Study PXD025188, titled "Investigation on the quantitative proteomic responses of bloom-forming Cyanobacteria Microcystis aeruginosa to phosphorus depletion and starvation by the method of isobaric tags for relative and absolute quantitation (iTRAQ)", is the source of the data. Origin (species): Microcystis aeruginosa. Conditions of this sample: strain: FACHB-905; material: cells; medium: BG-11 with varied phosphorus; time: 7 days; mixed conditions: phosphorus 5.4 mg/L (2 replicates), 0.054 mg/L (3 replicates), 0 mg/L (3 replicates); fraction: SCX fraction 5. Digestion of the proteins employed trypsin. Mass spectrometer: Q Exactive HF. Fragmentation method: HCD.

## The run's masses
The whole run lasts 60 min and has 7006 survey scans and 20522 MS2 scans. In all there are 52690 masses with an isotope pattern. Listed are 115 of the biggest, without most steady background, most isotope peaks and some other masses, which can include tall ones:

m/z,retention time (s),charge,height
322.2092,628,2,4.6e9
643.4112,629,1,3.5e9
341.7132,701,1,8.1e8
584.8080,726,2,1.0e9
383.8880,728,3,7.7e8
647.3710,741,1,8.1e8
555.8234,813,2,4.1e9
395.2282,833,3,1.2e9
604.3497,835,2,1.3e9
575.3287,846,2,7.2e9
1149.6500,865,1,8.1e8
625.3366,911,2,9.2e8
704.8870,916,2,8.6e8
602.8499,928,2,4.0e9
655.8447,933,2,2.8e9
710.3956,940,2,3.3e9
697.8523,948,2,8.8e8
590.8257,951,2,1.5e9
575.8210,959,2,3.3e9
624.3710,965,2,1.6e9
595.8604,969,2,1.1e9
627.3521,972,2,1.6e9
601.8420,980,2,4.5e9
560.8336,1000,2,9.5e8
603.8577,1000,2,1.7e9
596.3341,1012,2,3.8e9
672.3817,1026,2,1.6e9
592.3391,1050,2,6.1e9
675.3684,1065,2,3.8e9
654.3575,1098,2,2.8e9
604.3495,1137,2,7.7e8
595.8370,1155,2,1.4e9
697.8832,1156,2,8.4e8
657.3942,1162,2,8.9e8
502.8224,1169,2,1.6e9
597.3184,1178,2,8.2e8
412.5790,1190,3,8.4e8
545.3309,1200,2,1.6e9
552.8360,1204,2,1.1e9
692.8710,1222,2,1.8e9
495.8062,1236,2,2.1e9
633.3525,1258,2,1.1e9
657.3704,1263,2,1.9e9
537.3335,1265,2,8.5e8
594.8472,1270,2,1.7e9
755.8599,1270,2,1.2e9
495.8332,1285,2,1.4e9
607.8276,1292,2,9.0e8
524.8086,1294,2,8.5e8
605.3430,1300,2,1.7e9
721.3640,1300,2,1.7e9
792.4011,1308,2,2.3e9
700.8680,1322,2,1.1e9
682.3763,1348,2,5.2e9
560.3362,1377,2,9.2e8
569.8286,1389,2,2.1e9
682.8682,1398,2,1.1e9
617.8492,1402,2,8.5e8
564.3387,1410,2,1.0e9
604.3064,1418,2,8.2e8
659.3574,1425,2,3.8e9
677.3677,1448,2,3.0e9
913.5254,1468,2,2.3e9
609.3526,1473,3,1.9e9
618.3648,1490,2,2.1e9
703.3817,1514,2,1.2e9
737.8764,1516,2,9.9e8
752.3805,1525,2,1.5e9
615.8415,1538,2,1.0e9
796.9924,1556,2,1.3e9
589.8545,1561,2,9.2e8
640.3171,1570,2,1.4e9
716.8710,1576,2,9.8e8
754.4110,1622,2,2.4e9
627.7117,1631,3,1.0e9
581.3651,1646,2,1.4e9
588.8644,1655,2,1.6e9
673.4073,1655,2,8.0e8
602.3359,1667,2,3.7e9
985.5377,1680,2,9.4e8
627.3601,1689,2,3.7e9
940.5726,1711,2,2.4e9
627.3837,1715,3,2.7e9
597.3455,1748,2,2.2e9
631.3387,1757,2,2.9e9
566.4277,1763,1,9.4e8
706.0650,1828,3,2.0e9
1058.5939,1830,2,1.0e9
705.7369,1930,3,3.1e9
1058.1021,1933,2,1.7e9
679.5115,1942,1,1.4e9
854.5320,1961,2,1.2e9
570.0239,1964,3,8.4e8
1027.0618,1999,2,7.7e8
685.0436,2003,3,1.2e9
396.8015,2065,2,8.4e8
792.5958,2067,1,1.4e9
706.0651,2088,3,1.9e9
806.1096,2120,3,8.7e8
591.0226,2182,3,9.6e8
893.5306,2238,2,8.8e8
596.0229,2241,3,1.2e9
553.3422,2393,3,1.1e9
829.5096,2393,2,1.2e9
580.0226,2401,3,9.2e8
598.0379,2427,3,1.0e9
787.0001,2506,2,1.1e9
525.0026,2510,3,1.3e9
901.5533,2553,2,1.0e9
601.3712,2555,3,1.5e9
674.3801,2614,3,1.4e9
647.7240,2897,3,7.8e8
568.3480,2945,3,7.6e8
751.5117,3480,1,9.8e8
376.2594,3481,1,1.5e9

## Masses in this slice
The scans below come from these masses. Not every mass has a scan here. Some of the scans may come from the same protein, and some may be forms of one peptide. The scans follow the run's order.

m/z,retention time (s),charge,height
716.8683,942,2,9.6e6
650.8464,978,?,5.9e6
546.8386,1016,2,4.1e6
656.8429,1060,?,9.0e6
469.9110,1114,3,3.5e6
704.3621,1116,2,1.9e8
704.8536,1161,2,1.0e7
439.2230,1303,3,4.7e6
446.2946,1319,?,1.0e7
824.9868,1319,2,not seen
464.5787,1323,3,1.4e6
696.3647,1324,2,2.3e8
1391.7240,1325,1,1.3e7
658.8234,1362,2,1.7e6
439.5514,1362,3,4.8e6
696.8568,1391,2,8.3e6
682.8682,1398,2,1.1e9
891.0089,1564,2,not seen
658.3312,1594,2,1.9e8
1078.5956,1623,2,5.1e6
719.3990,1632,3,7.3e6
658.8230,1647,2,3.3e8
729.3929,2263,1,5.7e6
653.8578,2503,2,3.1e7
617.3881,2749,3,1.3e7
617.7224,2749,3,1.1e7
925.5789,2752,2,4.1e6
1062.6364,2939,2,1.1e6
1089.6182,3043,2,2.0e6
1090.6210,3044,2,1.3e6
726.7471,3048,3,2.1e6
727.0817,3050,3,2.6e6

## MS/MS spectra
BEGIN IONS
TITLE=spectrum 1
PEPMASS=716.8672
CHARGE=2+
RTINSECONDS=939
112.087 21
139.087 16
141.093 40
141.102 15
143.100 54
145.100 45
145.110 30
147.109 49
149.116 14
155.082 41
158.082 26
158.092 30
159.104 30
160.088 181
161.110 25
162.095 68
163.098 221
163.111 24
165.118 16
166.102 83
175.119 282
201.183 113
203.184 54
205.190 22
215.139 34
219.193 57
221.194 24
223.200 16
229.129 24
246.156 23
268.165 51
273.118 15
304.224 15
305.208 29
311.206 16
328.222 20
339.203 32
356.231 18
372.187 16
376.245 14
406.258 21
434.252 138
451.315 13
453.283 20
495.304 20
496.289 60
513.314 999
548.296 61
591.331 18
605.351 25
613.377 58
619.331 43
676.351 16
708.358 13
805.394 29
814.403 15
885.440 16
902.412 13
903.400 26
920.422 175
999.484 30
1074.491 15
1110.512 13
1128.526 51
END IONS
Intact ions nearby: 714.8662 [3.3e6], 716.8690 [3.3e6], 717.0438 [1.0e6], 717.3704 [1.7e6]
Rank 1: [iTRAQ8plex]-ENAGEDPGLAR (prob. 0.99)
Ion assignments: [(112.087, "imm. R-NH3"), (155.082, "internal-PG"), (158.092, "y1-NH3"), (175.119, "y1"), (229.129, "y2-NH3"), (246.156, "y2"), (268.165, "internal-PGL"), (339.203, "internal-PGLA"), (406.258, "a1"), (434.252, "b1"), (496.289, "y5-NH3"), (513.314, "y5"), (548.296, "b2"), (591.331, "a3"), (619.331, "b3"), (676.351, "b4"), (708.358, "precursor-NH3++"), (805.394, "b5"), (814.403, "y8"), (885.440, "y9"), (902.412, "b6-H2O"), (903.400, "b6-NH3"), (920.422, "b6"), (999.484, "y10"), (1074.491, "b8")]

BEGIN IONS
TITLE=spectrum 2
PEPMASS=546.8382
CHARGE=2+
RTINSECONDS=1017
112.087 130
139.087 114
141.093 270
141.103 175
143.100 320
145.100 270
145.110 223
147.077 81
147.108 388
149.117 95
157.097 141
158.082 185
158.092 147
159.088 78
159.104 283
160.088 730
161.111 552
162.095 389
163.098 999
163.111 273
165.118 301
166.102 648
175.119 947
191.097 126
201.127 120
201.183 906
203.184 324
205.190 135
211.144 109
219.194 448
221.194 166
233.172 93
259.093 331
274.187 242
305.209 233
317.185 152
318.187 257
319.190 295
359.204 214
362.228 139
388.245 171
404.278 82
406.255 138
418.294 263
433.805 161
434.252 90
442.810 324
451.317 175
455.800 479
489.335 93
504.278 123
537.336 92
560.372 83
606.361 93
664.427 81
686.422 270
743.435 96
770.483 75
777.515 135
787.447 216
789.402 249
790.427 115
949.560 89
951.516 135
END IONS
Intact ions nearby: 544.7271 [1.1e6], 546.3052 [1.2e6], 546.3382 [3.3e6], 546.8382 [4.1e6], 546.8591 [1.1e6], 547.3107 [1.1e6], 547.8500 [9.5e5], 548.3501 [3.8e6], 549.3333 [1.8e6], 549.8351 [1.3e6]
Rank 1: no peptide assigned

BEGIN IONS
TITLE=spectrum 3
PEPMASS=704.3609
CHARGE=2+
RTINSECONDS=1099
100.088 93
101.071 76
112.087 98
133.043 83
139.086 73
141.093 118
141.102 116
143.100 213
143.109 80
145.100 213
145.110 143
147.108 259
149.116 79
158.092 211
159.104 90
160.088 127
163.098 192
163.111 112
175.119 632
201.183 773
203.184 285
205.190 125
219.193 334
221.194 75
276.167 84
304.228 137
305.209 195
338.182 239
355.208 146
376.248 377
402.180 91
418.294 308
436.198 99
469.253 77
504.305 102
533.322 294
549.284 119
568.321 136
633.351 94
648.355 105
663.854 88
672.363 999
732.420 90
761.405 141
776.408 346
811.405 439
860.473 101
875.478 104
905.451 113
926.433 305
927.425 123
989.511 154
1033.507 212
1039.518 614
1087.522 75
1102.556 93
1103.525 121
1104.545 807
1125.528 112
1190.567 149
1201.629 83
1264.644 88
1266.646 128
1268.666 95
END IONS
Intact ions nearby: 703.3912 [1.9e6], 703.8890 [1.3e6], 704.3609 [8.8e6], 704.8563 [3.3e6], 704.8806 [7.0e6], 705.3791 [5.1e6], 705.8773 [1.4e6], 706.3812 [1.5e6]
Rank 1: [iTRAQ8plex]-LDNEVNPM[Oxidation]R (prob. 0.99)
Ion assignments: [(112.087, "imm. R-NH3"), (158.092, "y1-NH3"), (175.119, "y1"), (355.208, "y3-CH4SO"), (402.180, "y3-NH3"), (418.294, "b1"), (469.253, "y4-CH4SO"), (533.322, "b2"), (568.321, "y5-CH4SO"), (672.363, "precursor-CH4SO++"), (776.408, "b4"), (811.405, "y7-CH4SO"), (875.478, "b5"), (926.433, "y8-CH4SO"), (989.511, "b6")]

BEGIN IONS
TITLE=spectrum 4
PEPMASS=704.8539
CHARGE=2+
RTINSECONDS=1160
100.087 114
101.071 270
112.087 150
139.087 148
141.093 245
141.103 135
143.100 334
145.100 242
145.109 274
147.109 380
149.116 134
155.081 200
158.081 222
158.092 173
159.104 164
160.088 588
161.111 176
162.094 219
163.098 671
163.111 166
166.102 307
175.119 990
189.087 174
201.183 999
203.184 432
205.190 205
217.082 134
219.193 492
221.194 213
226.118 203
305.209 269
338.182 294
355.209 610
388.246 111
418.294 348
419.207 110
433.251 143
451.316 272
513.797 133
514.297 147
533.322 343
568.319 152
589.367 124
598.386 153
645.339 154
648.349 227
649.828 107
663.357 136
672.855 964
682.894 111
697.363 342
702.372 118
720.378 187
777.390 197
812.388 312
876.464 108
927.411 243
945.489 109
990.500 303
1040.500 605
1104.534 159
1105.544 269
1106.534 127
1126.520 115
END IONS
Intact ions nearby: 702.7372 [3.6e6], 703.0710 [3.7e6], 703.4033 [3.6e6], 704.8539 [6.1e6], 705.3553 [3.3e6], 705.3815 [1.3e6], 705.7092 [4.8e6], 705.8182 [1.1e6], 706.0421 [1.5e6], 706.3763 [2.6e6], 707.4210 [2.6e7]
Against scan 3, this peptide measures about 0.99 Da heavier. Recurring here: scan 3's b1, b2 and y1. Moved by the same mass: scan 3's b4 to 777.390, b5 to 876.464, b6 to 990.500.
Rank 1: [iTRAQ8plex]-LDN[Deamidated]EVNPM[Oxidation]R (prob. 0.99)
Ion assignments: [(112.087, "imm. R-NH3"), (158.092, "y1-NH3"), (175.119, "y1"), (305.209, "tag ion"), (355.209, "y3-CH4SO"), (418.294, "b1"), (419.207, "y3"), (533.322, "b2"), (568.319, "y5-CH4SO"), (648.349, "b3"), (672.855, "precursor-CH4SO++"), (697.363, "y6-CH4SO"), (777.390, "b4"), (812.388, "y7-CH4SO"), (876.464, "b5"), (927.411, "y8-CH4SO"), (990.500, "b6")]

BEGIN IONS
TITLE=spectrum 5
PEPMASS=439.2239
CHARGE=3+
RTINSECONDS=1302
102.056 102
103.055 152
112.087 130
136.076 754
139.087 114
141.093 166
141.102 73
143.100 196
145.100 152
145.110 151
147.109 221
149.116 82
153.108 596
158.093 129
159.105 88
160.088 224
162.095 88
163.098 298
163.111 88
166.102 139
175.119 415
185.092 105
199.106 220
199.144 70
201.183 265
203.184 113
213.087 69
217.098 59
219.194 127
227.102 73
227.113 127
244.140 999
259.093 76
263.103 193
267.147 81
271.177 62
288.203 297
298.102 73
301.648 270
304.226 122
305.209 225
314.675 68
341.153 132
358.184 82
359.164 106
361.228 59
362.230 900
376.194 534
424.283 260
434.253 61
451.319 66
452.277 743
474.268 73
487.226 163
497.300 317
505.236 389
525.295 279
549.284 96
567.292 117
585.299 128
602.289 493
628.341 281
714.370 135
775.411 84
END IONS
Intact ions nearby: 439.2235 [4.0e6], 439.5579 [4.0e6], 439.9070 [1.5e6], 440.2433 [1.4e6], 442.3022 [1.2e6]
Rank 1: [iTRAQ8plex]-FFDPENSR (prob. 0.99)
Ion assignments: [(102.056, "imm. E"), (112.087, "imm. R-NH3"), (158.093, "y1-NH3"), (175.119, "y1"), (244.140, "y2-H2O"), (301.648, "y5++"), (358.184, "y3-H2O"), (359.164, "y6++"), (376.194, "y3"), (424.283, "a1"), (452.277, "b1"), (487.226, "y4-H2O"), (505.236, "y4"), (602.289, "y5"), (714.370, "b3")]

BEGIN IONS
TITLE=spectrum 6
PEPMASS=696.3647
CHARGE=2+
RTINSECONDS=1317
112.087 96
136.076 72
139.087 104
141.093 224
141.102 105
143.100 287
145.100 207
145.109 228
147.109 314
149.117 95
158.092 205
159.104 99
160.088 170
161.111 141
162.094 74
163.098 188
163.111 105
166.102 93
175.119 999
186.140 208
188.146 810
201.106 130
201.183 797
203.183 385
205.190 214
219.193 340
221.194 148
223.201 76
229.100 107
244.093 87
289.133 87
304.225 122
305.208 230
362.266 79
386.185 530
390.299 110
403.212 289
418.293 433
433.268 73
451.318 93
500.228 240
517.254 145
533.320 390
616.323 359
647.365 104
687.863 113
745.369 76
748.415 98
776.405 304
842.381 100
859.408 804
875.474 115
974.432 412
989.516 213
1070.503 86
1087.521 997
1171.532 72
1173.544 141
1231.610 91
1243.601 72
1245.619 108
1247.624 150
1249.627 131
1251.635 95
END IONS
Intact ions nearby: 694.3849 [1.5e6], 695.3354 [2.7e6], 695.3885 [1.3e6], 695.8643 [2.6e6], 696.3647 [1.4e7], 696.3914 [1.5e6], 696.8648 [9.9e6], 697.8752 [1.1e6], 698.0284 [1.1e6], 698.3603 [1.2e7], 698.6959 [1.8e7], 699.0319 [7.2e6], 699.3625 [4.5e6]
Against scan 3, this peptide measures about 15.99 Da lighter. The peaks in common include that scan's b1, b2, b4, b5, b6 and y1.
Rank 1: [iTRAQ8plex]-LDNEVNPMR (prob. 0.99)
Ion assignments: [(112.087, "imm. R-NH3"), (158.092, "y1-NH3"), (175.119, "y1"), (201.106, "internal-PM-CO"), (229.100, "internal-PM"), (244.093, "internal-NE"), (289.133, "y2-NH3"), (386.185, "y3-NH3"), (390.299, "a1"), (403.212, "y3"), (418.293, "b1"), (500.228, "y4-NH3"), (517.254, "y4"), (533.320, "b2"), (616.323, "y5"), (647.365, "b3"), (745.369, "y6"), (748.415, "a4"), (776.405, "b4"), (842.381, "y7-NH3"), (859.408, "y7"), (875.474, "b5"), (974.432, "y8"), (989.516, "b6")]

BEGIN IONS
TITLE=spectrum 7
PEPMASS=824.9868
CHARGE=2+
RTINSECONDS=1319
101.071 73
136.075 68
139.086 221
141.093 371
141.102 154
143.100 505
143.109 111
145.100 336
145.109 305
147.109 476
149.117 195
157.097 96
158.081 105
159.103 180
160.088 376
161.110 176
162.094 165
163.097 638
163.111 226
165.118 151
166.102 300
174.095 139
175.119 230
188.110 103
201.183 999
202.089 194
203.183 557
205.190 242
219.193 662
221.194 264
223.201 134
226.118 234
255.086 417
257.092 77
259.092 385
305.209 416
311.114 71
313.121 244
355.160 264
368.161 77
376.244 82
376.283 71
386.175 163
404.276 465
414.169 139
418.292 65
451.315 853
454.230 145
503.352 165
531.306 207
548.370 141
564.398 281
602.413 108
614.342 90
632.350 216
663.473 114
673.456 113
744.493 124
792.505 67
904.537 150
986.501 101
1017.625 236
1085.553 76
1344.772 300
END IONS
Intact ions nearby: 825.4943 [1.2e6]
Rank 1: [iTRAQ8plex]-PETPQEVLK[iTRAQ8plex] (prob. 0.90)
Ion assignments: [(101.071, "imm. Q"), (305.209, "tag ion"), (451.315, "y1"), (531.306, "b2"), (564.398, "y2"), (614.342, "b3-H2O"), (632.350, "b3"), (663.473, "y3"), (792.505, "y4"), (986.501, "b6"), (1017.625, "y6")]

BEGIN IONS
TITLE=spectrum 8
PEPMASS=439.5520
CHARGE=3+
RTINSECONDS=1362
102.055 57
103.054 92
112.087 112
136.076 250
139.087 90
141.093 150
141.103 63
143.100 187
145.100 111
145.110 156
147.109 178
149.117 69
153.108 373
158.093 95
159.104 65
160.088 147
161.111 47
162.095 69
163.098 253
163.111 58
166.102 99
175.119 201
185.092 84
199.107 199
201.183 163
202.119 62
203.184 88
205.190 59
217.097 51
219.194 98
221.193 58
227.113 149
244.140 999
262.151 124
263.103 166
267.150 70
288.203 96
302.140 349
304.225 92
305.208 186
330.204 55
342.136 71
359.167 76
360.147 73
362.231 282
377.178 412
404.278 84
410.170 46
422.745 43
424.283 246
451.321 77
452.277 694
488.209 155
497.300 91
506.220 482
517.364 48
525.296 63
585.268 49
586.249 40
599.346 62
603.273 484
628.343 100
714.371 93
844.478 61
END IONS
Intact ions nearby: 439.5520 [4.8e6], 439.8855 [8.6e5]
Compared with scan 5, the neutral mass is about 0.98 Da heavier. The peaks in common include scan 5's b1, b3 and y1. Shifted by that mass, divided by the ion's charge: scan 5's y3 to 377.178, y4 to 506.220, y5 to 603.273, y5++ to 302.140.
Rank 1: [iTRAQ8plex]-FFDPEN[Deamidated]SR (prob. 0.98)
Ion assignments: [(102.055, "imm. E"), (112.087, "imm. R-NH3"), (158.093, "y1-NH3"), (175.119, "y1"), (244.140, "y2-H2O"), (262.151, "y2"), (263.103, "internal-FD"), (302.140, "y5++"), (359.167, "y3-H2O"), (360.147, "y3-NH3"), (377.178, "y3"), (424.283, "a1"), (452.277, "b1"), (488.209, "y4-H2O"), (506.220, "y4"), (586.249, "y5-NH3"), (599.346, "b2"), (603.273, "y5"), (714.371, "b3")]

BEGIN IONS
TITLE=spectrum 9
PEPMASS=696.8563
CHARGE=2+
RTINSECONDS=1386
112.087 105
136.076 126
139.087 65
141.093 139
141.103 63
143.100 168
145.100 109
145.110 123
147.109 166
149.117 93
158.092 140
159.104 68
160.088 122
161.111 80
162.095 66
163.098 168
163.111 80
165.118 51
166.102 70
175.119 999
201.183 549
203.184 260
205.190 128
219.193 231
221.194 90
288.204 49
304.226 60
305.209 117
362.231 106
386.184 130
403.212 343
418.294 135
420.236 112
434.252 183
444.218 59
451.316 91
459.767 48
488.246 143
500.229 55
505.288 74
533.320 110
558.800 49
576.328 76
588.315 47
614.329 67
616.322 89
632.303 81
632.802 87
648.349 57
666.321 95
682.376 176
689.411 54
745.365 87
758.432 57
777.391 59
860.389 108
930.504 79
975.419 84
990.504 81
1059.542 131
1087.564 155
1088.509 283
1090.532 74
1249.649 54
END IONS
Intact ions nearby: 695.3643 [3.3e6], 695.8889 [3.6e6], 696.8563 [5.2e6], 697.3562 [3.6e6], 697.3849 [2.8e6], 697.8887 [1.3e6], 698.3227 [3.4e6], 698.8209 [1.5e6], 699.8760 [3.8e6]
Against scan 6, this peptide measures about 0.98 Da heavier. Recurring here: scan 6's b1, b2, y1, y3, y5 and y6. Moved by the same mass: scan 6's b3 to 648.349, b4 to 777.391, b6 to 990.504, y7 to 860.389, y8 to 975.419.
Rank 1: [iTRAQ8plex]-LDN[Deamidated]EVNPMR (prob. 0.99)
Ion assignments: [(112.087, "imm. R-NH3"), (158.092, "y1-NH3"), (175.119, "y1"), (305.209, "tag ion"), (386.184, "y3-NH3"), (403.212, "y3"), (418.294, "b1"), (500.229, "y4-NH3"), (533.320, "b2"), (616.322, "y5"), (648.349, "b3"), (745.365, "y6"), (777.391, "b4"), (860.389, "y7"), (975.419, "y8"), (990.504, "b6"), (1087.564, "b7")]

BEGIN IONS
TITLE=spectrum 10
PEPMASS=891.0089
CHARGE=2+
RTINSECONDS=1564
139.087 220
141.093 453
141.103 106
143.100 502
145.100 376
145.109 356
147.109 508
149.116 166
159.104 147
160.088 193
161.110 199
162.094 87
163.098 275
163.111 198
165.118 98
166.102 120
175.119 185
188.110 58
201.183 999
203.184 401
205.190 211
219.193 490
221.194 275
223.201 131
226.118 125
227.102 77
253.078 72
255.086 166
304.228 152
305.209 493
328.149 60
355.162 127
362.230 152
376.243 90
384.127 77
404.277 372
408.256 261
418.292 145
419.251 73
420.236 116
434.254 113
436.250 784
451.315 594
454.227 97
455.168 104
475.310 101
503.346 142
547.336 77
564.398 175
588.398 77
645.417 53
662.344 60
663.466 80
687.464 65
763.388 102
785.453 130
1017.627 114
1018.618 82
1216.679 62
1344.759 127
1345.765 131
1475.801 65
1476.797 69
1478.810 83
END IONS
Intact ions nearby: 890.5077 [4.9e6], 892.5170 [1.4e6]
Rank 1: [iTRAQ8plex]-MPETPQEVLK[iTRAQ8plex] with an M+1 precursor (prob. 0.99)
Ion assignments: [(305.209, "tag ion"), (408.256, "a1"), (436.250, "b1"), (451.315, "y1"), (564.398, "y2"), (662.344, "b3"), (663.466, "y3"), (763.388, "b4"), (1017.627, "y6"), (1344.759, "y9"), (1345.765, "y9 M+1")]

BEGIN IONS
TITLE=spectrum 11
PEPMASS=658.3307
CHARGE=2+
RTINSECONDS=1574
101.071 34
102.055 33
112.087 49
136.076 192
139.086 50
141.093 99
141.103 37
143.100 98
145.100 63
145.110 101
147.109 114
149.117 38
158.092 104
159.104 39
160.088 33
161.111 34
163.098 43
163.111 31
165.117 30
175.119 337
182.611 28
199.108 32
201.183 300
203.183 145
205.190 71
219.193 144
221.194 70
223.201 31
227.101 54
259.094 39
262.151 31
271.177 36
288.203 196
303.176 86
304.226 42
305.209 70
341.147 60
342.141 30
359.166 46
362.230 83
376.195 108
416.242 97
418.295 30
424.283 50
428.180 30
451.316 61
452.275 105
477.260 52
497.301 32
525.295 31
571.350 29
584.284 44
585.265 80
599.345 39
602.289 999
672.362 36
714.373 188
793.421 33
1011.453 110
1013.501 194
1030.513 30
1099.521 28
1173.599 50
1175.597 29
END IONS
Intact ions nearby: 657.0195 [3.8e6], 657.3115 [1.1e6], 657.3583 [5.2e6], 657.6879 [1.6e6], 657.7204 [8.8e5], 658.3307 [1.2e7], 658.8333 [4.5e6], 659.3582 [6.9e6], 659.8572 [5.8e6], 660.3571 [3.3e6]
Same neutral mass as scan 5, at another charge, but 5 min later. The peaks in common include that scan's b1, b3, y1, y3, y5 and y6++.
Rank 1: [iTRAQ8plex]-FFDPENSR (prob. 0.99)
Ion assignments: [(102.055, "imm. E"), (112.087, "imm. R-NH3"), (158.092, "y1-NH3"), (175.119, "y1"), (262.151, "y2"), (341.147, "internal-PEN"), (359.166, "y6++"), (376.195, "y3"), (424.283, "a1"), (428.180, "internal-PENS"), (452.275, "b1"), (571.350, "a2"), (584.284, "y5-H2O"), (585.265, "y5-NH3"), (599.345, "b2"), (602.289, "y5"), (714.373, "b3"), (793.421, "b4-H2O")]

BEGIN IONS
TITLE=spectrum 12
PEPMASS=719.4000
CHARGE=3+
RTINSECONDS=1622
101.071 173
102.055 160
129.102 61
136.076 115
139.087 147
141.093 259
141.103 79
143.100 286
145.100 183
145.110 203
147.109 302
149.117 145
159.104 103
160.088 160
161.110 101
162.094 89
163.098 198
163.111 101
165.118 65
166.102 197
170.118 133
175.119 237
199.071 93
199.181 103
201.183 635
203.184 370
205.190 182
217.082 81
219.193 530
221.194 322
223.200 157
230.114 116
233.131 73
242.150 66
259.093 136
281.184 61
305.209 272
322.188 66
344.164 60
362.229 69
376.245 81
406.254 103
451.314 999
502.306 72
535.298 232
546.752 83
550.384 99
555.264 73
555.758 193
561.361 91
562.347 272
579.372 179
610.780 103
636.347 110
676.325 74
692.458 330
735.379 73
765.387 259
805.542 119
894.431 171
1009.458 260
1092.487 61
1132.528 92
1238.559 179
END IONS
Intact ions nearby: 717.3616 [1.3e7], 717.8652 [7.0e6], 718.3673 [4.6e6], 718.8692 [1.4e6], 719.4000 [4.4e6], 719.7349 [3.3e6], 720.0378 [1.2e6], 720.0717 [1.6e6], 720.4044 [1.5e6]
Rank 1: [iTRAQ8plex]-TETEEDTQLILQK[iTRAQ8plex] (prob. 0.99)
Ion assignments: [(101.071, "imm. Q"), (102.055, "imm. E"), (305.209, "tag ion"), (406.254, "b1"), (451.314, "y1"), (535.298, "b2"), (561.361, "y2-H2O"), (562.347, "y2-NH3"), (579.372, "y2"), (636.347, "b3"), (692.458, "y3"), (765.387, "b4"), (805.542, "y4"), (894.431, "b5"), (1009.458, "b6"), (1092.487, "b7-H2O"), (1238.559, "b8")]

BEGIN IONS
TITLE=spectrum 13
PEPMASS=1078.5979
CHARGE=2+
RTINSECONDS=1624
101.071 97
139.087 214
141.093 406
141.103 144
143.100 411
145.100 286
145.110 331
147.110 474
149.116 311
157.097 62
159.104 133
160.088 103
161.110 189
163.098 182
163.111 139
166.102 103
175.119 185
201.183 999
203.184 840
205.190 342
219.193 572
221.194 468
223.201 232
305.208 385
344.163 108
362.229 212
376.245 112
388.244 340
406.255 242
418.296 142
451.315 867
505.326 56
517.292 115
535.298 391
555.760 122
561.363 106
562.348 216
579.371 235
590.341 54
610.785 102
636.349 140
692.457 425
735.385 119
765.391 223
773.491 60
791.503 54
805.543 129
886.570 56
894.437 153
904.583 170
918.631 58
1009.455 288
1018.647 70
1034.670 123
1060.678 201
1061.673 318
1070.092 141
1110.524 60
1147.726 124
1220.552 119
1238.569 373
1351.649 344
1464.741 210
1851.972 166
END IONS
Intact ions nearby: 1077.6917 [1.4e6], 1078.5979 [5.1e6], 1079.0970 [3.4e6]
Same neutral mass as scan 12, in a different charge state and at about the same time. Recurring here: scan 12's b4, b5, b6, b8, y1, y2, y3 and y4.
Rank 1: [iTRAQ8plex]-TETEEDTQLILQK[iTRAQ8plex] (prob. 0.99)
Ion assignments: [(101.071, "imm. Q"), (406.255, "b1"), (451.315, "y1"), (517.292, "b2-H2O"), (535.298, "b2"), (561.363, "y2-H2O"), (562.348, "y2-NH3"), (579.371, "y2"), (636.349, "b3"), (692.457, "y3"), (765.391, "b4"), (805.543, "y4"), (894.437, "b5"), (918.631, "y5"), (1009.455, "b6"), (1070.092, "precursor-NH3++"), (1110.524, "b7"), (1147.726, "y7"), (1220.552, "b8-H2O"), (1238.569, "b8"), (1351.649, "b9"), (1464.741, "b10")]

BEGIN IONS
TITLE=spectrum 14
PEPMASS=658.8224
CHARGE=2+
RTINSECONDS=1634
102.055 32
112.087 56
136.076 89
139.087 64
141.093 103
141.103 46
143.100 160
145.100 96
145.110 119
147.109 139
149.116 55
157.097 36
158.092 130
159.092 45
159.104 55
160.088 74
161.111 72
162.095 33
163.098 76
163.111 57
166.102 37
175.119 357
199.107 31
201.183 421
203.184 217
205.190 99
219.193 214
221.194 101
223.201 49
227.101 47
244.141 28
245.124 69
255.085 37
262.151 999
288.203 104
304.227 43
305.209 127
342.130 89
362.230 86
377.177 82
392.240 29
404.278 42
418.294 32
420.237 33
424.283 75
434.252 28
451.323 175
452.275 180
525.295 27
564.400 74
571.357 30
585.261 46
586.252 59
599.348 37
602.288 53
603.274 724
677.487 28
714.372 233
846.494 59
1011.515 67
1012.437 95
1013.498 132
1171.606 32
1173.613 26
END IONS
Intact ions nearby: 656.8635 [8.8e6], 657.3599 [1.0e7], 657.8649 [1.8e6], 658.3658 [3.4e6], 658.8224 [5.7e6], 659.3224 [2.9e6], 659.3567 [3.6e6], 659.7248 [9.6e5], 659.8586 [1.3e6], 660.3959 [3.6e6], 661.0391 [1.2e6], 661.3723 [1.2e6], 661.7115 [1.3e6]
The same neutral mass as scan 8, at another charge, but 5 min later. The peaks in common include that scan's b1, b2, b3, y1, y2, y3 and y5.
Rank 1: [iTRAQ8plex]-FFDPEN[Deamidated]SR (prob. 0.99)
Ion assignments: [(102.055, "imm. E"), (112.087, "imm. R-NH3"), (158.092, "y1-NH3"), (175.119, "y1"), (199.107, "internal-PE-CO"), (227.101, "internal-PE"), (244.141, "y2-H2O"), (245.124, "y2-NH3"), (262.151, "y2"), (342.130, "internal-DPE"), (377.177, "y3"), (424.283, "a1"), (452.275, "b1"), (571.357, "a2"), (585.261, "y5-H2O"), (586.252, "y5-NH3"), (599.348, "b2"), (603.274, "y5"), (714.372, "b3")]

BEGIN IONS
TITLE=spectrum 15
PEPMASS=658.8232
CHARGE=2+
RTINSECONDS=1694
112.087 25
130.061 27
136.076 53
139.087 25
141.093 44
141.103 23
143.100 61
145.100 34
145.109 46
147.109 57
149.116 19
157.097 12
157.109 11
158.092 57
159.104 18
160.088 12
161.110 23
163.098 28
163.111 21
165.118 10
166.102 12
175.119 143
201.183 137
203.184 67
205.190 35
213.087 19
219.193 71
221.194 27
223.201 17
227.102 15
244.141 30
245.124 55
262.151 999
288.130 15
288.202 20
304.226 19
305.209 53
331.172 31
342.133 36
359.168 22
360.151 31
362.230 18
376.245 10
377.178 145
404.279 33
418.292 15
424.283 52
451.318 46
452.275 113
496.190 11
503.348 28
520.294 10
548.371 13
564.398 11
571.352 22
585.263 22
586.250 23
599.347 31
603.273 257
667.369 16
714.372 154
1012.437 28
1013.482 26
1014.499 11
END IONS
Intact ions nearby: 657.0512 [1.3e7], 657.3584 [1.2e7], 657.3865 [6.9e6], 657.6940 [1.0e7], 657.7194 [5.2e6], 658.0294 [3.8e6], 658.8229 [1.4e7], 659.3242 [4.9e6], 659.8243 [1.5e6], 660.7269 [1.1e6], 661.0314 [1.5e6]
The same precursor as scan 14. Shared peaks include scan 14's b2, b3, y1, y2, y3 and y5.
Rank 1: [iTRAQ8plex]-FFDPEN[Deamidated]SR (prob. 0.99)
Ion assignments: [(112.087, "imm. R-NH3"), (157.109, "y1-H2O"), (158.092, "y1-NH3"), (175.119, "y1"), (213.087, "internal-DP"), (227.102, "internal-PE"), (244.141, "y2-H2O"), (245.124, "y2-NH3"), (262.151, "y2"), (359.168, "y3-H2O"), (360.151, "y3-NH3"), (377.178, "y3"), (424.283, "a1"), (571.352, "a2"), (585.263, "y5-H2O"), (586.250, "y5-NH3"), (599.347, "b2"), (603.273, "y5"), (714.372, "b3")]

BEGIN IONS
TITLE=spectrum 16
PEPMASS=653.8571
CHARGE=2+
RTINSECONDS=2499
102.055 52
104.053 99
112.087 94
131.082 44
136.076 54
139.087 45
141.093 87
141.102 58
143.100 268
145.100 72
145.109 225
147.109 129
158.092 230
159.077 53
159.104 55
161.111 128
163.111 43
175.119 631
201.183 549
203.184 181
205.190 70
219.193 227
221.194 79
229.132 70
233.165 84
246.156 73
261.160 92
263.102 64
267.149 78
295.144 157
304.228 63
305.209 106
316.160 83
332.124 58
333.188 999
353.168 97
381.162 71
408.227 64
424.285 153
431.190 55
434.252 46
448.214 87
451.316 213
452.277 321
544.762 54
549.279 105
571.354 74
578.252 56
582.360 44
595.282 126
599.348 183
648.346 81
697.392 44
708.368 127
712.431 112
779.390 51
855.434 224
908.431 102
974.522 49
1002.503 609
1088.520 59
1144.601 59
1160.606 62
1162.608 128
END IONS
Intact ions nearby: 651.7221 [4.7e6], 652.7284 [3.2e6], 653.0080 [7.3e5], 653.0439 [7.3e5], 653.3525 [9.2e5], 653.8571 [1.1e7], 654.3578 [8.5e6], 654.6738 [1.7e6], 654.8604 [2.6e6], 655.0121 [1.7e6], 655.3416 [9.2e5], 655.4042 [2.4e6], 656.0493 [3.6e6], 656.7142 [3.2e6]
Rank 1: [iTRAQ8plex]-FFLFDSAR (prob. 0.99)
Ion assignments: [(112.087, "imm. R-NH3"), (131.082, "internal-SA-CO"), (158.092, "y1-NH3"), (159.077, "internal-SA"), (175.119, "y1"), (229.132, "y2-NH3"), (233.165, "internal-FL-CO"), (246.156, "y2"), (261.160, "internal-FL"), (263.102, "internal-FD"), (316.160, "y3-NH3"), (333.188, "y3"), (408.227, "internal-FLF"), (424.285, "a1"), (431.190, "y4-NH3"), (448.214, "y4"), (452.277, "b1"), (571.354, "a2"), (578.252, "y5-NH3"), (595.282, "y5"), (599.348, "b2"), (708.368, "y6"), (712.431, "b3"), (855.434, "y7"), (974.522, "b5")]

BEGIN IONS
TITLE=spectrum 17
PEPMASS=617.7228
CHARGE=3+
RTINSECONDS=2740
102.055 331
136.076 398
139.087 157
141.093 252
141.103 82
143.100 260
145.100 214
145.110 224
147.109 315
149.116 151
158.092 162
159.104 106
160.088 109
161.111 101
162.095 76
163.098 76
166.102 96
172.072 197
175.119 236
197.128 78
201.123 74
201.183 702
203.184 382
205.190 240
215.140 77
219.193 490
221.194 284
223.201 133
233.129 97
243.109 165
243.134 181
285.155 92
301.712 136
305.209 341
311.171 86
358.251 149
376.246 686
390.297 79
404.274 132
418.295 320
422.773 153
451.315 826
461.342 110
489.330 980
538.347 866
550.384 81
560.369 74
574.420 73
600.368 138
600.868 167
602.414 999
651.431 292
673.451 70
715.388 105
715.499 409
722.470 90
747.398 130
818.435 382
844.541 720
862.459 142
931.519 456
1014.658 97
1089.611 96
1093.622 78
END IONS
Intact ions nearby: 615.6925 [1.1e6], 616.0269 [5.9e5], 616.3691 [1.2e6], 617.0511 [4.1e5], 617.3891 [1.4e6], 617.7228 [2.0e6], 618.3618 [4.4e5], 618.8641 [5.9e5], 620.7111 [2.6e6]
Rank 1: [iTRAQ8plex]-AIILEIGNALSK[iTRAQ8plex] with an M+1 precursor (prob. 0.99)
Ion assignments: [(102.055, "imm. E"), (243.109, "internal-GNA"), (285.155, "internal-IGN"), (305.209, "tag ion"), (376.246, "b1"), (451.315, "y1"), (461.342, "a2"), (489.330, "b2"), (538.347, "y2"), (574.420, "a3"), (602.414, "b3"), (651.431, "y3"), (715.499, "b4"), (722.470, "y4"), (844.541, "b5"), (1014.658, "b7")]

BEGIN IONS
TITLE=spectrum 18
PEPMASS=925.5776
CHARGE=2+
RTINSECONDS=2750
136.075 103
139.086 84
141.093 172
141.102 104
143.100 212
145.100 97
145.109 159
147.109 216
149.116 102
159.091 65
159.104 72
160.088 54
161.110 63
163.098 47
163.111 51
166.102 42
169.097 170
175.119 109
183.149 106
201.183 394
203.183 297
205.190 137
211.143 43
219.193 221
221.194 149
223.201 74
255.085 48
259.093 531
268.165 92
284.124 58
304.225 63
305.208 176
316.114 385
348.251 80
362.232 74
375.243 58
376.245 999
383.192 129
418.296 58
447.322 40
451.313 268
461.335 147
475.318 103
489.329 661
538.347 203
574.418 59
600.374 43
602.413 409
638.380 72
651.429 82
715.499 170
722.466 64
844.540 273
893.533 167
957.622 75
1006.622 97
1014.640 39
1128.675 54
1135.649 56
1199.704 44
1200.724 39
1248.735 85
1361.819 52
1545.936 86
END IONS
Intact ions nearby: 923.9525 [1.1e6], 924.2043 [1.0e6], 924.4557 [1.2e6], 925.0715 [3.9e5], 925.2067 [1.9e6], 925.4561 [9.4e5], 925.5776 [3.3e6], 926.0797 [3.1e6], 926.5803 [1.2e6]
Rank 1: [iTRAQ8plex]-AIILEIGNALSK[iTRAQ8plex] (prob. 0.99)
Ion assignments: [(305.208, "tag ion"), (348.251, "a1"), (376.245, "b1"), (451.313, "y1"), (461.335, "a2"), (489.329, "b2"), (538.347, "y2"), (574.418, "a3"), (602.413, "b3"), (651.429, "y3"), (715.499, "b4"), (722.466, "y4"), (844.540, "b5"), (893.533, "y6"), (957.622, "b6"), (1006.622, "y7"), (1014.640, "b7"), (1128.675, "b8"), (1135.649, "y8"), (1199.704, "b9"), (1248.735, "y9"), (1361.819, "y10")]

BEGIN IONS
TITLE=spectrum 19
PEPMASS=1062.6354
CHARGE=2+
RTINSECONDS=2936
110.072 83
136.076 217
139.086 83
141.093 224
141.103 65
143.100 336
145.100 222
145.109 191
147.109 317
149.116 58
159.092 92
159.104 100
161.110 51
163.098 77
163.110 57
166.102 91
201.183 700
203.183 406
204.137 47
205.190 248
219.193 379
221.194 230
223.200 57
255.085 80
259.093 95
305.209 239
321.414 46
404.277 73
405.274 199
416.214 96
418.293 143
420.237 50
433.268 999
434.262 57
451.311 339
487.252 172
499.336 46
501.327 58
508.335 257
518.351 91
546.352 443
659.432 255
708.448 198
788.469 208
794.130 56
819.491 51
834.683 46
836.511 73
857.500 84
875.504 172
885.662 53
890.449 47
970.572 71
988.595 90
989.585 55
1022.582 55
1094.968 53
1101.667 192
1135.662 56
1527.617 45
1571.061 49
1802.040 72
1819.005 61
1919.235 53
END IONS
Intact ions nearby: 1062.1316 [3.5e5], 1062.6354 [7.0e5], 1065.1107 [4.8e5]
Rank 1: unknown

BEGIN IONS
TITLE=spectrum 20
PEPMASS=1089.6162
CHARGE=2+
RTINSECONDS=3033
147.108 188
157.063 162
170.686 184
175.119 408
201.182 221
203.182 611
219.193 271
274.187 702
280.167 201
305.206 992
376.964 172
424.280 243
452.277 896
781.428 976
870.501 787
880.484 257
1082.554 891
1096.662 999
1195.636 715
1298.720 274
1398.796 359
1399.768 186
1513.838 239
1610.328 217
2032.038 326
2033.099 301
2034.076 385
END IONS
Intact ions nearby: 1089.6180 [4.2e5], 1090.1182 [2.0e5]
Rank 1: [iTRAQ8plex]-FTIDVSDLIPVTLGEVR (prob. 0.99)
Ion assignments: [(175.119, "y1"), (274.187, "y2"), (424.280, "a1"), (452.277, "b1"), (781.428, "b4"), (870.501, "y8"), (880.484, "b5"), (1082.554, "b7"), (1096.662, "y10"), (1195.636, "b8"), (1298.720, "y12")]

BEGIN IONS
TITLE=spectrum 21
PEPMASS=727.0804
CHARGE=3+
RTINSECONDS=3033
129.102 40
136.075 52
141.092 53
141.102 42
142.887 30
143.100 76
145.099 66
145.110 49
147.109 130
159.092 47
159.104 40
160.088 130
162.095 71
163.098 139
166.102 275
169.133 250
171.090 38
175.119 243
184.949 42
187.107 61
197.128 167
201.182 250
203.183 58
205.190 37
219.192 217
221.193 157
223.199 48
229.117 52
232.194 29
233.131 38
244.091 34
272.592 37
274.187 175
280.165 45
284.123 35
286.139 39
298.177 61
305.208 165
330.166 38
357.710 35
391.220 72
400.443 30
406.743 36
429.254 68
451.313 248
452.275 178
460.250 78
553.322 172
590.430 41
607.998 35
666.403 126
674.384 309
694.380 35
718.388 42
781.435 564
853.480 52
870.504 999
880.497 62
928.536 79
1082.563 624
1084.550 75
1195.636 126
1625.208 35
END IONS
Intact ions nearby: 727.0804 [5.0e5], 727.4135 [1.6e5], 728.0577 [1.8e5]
Rank 1: [iTRAQ8plex]-FTIDVSDLIPVTLGEVR with an M+1 precursor (prob. 0.99)
Ion assignments: [(169.133, "internal-PV-CO"), (175.119, "y1"), (187.107, "internal-VS"), (197.128, "internal-PV"), (229.117, "internal-ID"), (274.187, "y2"), (280.165, "internal-PVT-H2O"), (286.139, "internal-GEV"), (298.177, "internal-PVT"), (330.166, "internal-TID"), (452.275, "b1"), (460.250, "y4"), (553.322, "b2"), (666.403, "b3"), (674.384, "y6"), (781.435, "b4"), (853.480, "y8-NH3"), (870.504, "y8"), (880.497, "b5"), (1082.563, "b7"), (1195.636, "b8")]

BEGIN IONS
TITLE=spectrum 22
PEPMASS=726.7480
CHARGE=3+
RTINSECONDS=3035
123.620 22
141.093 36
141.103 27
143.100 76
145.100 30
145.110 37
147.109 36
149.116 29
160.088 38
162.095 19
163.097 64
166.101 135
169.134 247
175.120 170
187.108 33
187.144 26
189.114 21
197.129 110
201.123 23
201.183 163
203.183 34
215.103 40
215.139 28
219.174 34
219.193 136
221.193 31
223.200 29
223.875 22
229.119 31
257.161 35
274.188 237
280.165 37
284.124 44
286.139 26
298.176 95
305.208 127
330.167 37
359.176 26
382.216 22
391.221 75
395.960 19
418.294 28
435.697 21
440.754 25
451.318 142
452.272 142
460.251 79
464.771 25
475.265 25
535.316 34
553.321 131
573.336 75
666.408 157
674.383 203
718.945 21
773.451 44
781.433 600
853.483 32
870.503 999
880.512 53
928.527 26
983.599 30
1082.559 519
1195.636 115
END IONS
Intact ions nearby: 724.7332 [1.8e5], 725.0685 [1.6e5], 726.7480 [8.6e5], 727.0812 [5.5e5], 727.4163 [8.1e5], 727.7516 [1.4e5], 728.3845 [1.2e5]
Same neutral mass as scan 20, in a different charge state and at about the same time. Shared peaks include that scan's b1, b4, b7, b8, y1, y2 and y8.
Rank 1: [iTRAQ8plex]-FTIDVSDLIPVTLGEVR (prob. 0.99)
Ion assignments: [(169.134, "internal-PV-CO"), (175.120, "y1"), (187.108, "internal-VS"), (187.144, "internal-TI-CO"), (197.129, "internal-PV"), (201.123, "internal-VT"), (215.103, "internal-DV"), (215.139, "internal-TI"), (229.119, "internal-ID"), (257.161, "y2-NH3"), (274.188, "y2"), (280.165, "internal-PVT-H2O"), (286.139, "internal-GEV"), (298.176, "internal-PVT"), (330.167, "internal-TID"), (452.272, "b1"), (460.251, "y4"), (535.316, "b2-H2O"), (553.321, "b2"), (573.336, "y5"), (666.408, "b3"), (674.383, "y6"), (773.451, "y7"), (781.433, "b4"), (853.483, "y8-NH3"), (870.503, "y8"), (880.512, "b5"), (983.599, "y9"), (1082.559, "b7"), (1195.636, "b8")]

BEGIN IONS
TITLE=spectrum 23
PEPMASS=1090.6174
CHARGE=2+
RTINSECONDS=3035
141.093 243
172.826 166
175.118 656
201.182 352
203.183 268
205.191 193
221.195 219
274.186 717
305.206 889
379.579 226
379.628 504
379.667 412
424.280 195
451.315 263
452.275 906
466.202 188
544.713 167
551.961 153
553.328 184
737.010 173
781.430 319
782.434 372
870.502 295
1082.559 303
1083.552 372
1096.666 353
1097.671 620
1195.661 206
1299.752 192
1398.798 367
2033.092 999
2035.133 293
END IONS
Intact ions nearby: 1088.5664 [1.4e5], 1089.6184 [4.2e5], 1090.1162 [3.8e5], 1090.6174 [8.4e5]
Rank 1: [iTRAQ8plex]-FTIDVSDLIPVTLGEVR with an M+2 precursor (prob. 0.99)
Ion assignments: [(175.118, "y1"), (274.186, "y2"), (424.280, "a1"), (452.275, "b1"), (553.328, "b2"), (781.430, "b4"), (782.434, "b4 M+1"), (870.502, "y8"), (1082.559, "b7"), (1096.666, "y10"), (1097.671, "y10 M+1"), (1195.661, "b8")]

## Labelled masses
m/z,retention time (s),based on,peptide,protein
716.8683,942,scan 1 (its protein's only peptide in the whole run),[iTRAQ8plex]-ENAGEDPGLAR,"DCD of Homo sapiens, a contaminant (rests on one peptide)"
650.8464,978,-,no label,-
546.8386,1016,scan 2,no label,-
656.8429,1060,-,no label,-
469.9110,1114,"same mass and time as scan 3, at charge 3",[iTRAQ8plex]-LDNEVNPM[Oxidation]R,glnA
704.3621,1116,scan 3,[iTRAQ8plex]-LDNEVNPM[Oxidation]R,glnA
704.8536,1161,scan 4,[iTRAQ8plex]-LDN[Deamidated]EVNPM[Oxidation]R,glnA
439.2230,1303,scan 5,[iTRAQ8plex]-FFDPENSR,Putative peptidase PatA homolog (B0JFJ9)
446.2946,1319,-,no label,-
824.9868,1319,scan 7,[iTRAQ8plex]-PETPQEVLK[iTRAQ8plex],glnA
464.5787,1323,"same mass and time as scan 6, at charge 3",[iTRAQ8plex]-LDNEVNPMR,glnA
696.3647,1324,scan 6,[iTRAQ8plex]-LDNEVNPMR,glnA
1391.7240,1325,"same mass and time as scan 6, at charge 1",[iTRAQ8plex]-LDNEVNPMR,glnA
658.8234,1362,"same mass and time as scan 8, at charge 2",[iTRAQ8plex]-FFDPEN[Deamidated]SR,Putative peptidase PatA homolog (B0JFJ9)
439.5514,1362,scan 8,[iTRAQ8plex]-FFDPEN[Deamidated]SR,Putative peptidase PatA homolog (B0JFJ9)
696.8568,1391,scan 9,[iTRAQ8plex]-LDN[Deamidated]EVNPMR,glnA
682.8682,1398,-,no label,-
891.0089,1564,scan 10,[iTRAQ8plex]-MPETPQEVLK[iTRAQ8plex] with an M+1 precursor,glnA
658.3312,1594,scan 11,[iTRAQ8plex]-FFDPENSR,Putative peptidase PatA homolog (B0JFJ9)
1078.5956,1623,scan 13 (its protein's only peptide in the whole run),[iTRAQ8plex]-TETEEDTQLILQK[iTRAQ8plex],Uncharacterized protein (B0JT42) (rests on one peptide)
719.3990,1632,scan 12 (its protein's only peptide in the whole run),[iTRAQ8plex]-TETEEDTQLILQK[iTRAQ8plex],Uncharacterized protein (B0JT42) (rests on one peptide)
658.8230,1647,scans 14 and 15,[iTRAQ8plex]-FFDPEN[Deamidated]SR,Putative peptidase PatA homolog (B0JFJ9)
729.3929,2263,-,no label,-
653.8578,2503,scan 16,[iTRAQ8plex]-FFLFDSAR,glnA
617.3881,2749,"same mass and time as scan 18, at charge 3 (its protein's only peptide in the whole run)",[iTRAQ8plex]-AIILEIGNALSK[iTRAQ8plex],PIN domain-containing protein (B0JXR6) (rests on one peptide)
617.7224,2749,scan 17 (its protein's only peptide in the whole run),[iTRAQ8plex]-AIILEIGNALSK[iTRAQ8plex] with an M+1 precursor,PIN domain-containing protein (B0JXR6) (rests on one peptide)
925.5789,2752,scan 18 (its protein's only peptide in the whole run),[iTRAQ8plex]-AIILEIGNALSK[iTRAQ8plex],PIN domain-containing protein (B0JXR6) (rests on one peptide)
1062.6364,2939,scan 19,no label,-
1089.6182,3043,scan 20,[iTRAQ8plex]-FTIDVSDLIPVTLGEVR,Putative peptidase PatA homolog (B0JFJ9)
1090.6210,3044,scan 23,[iTRAQ8plex]-FTIDVSDLIPVTLGEVR with an M+2 precursor,Putative peptidase PatA homolog (B0JFJ9)
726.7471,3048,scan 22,[iTRAQ8plex]-FTIDVSDLIPVTLGEVR,Putative peptidase PatA homolog (B0JFJ9)
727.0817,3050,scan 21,[iTRAQ8plex]-FTIDVSDLIPVTLGEVR with an M+1 precursor,Putative peptidase PatA homolog (B0JFJ9)

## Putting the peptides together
- Scans 3, 4, 6, 7, 9, 10 and 16: 4 peptides of Glutamine synthetase (glnA, B0JXC2). These scans cover residues 1-10, 135-142 and 451-459 of its 473 residues.
- Scans 5, 8, 11, 14, 15, 20, 21, 22 and 23: 2 peptides of Putative peptidase PatA homolog (MAE_00640, B0JFJ9). These scans cover residues 319-326 and 334-350 of its 356 residues.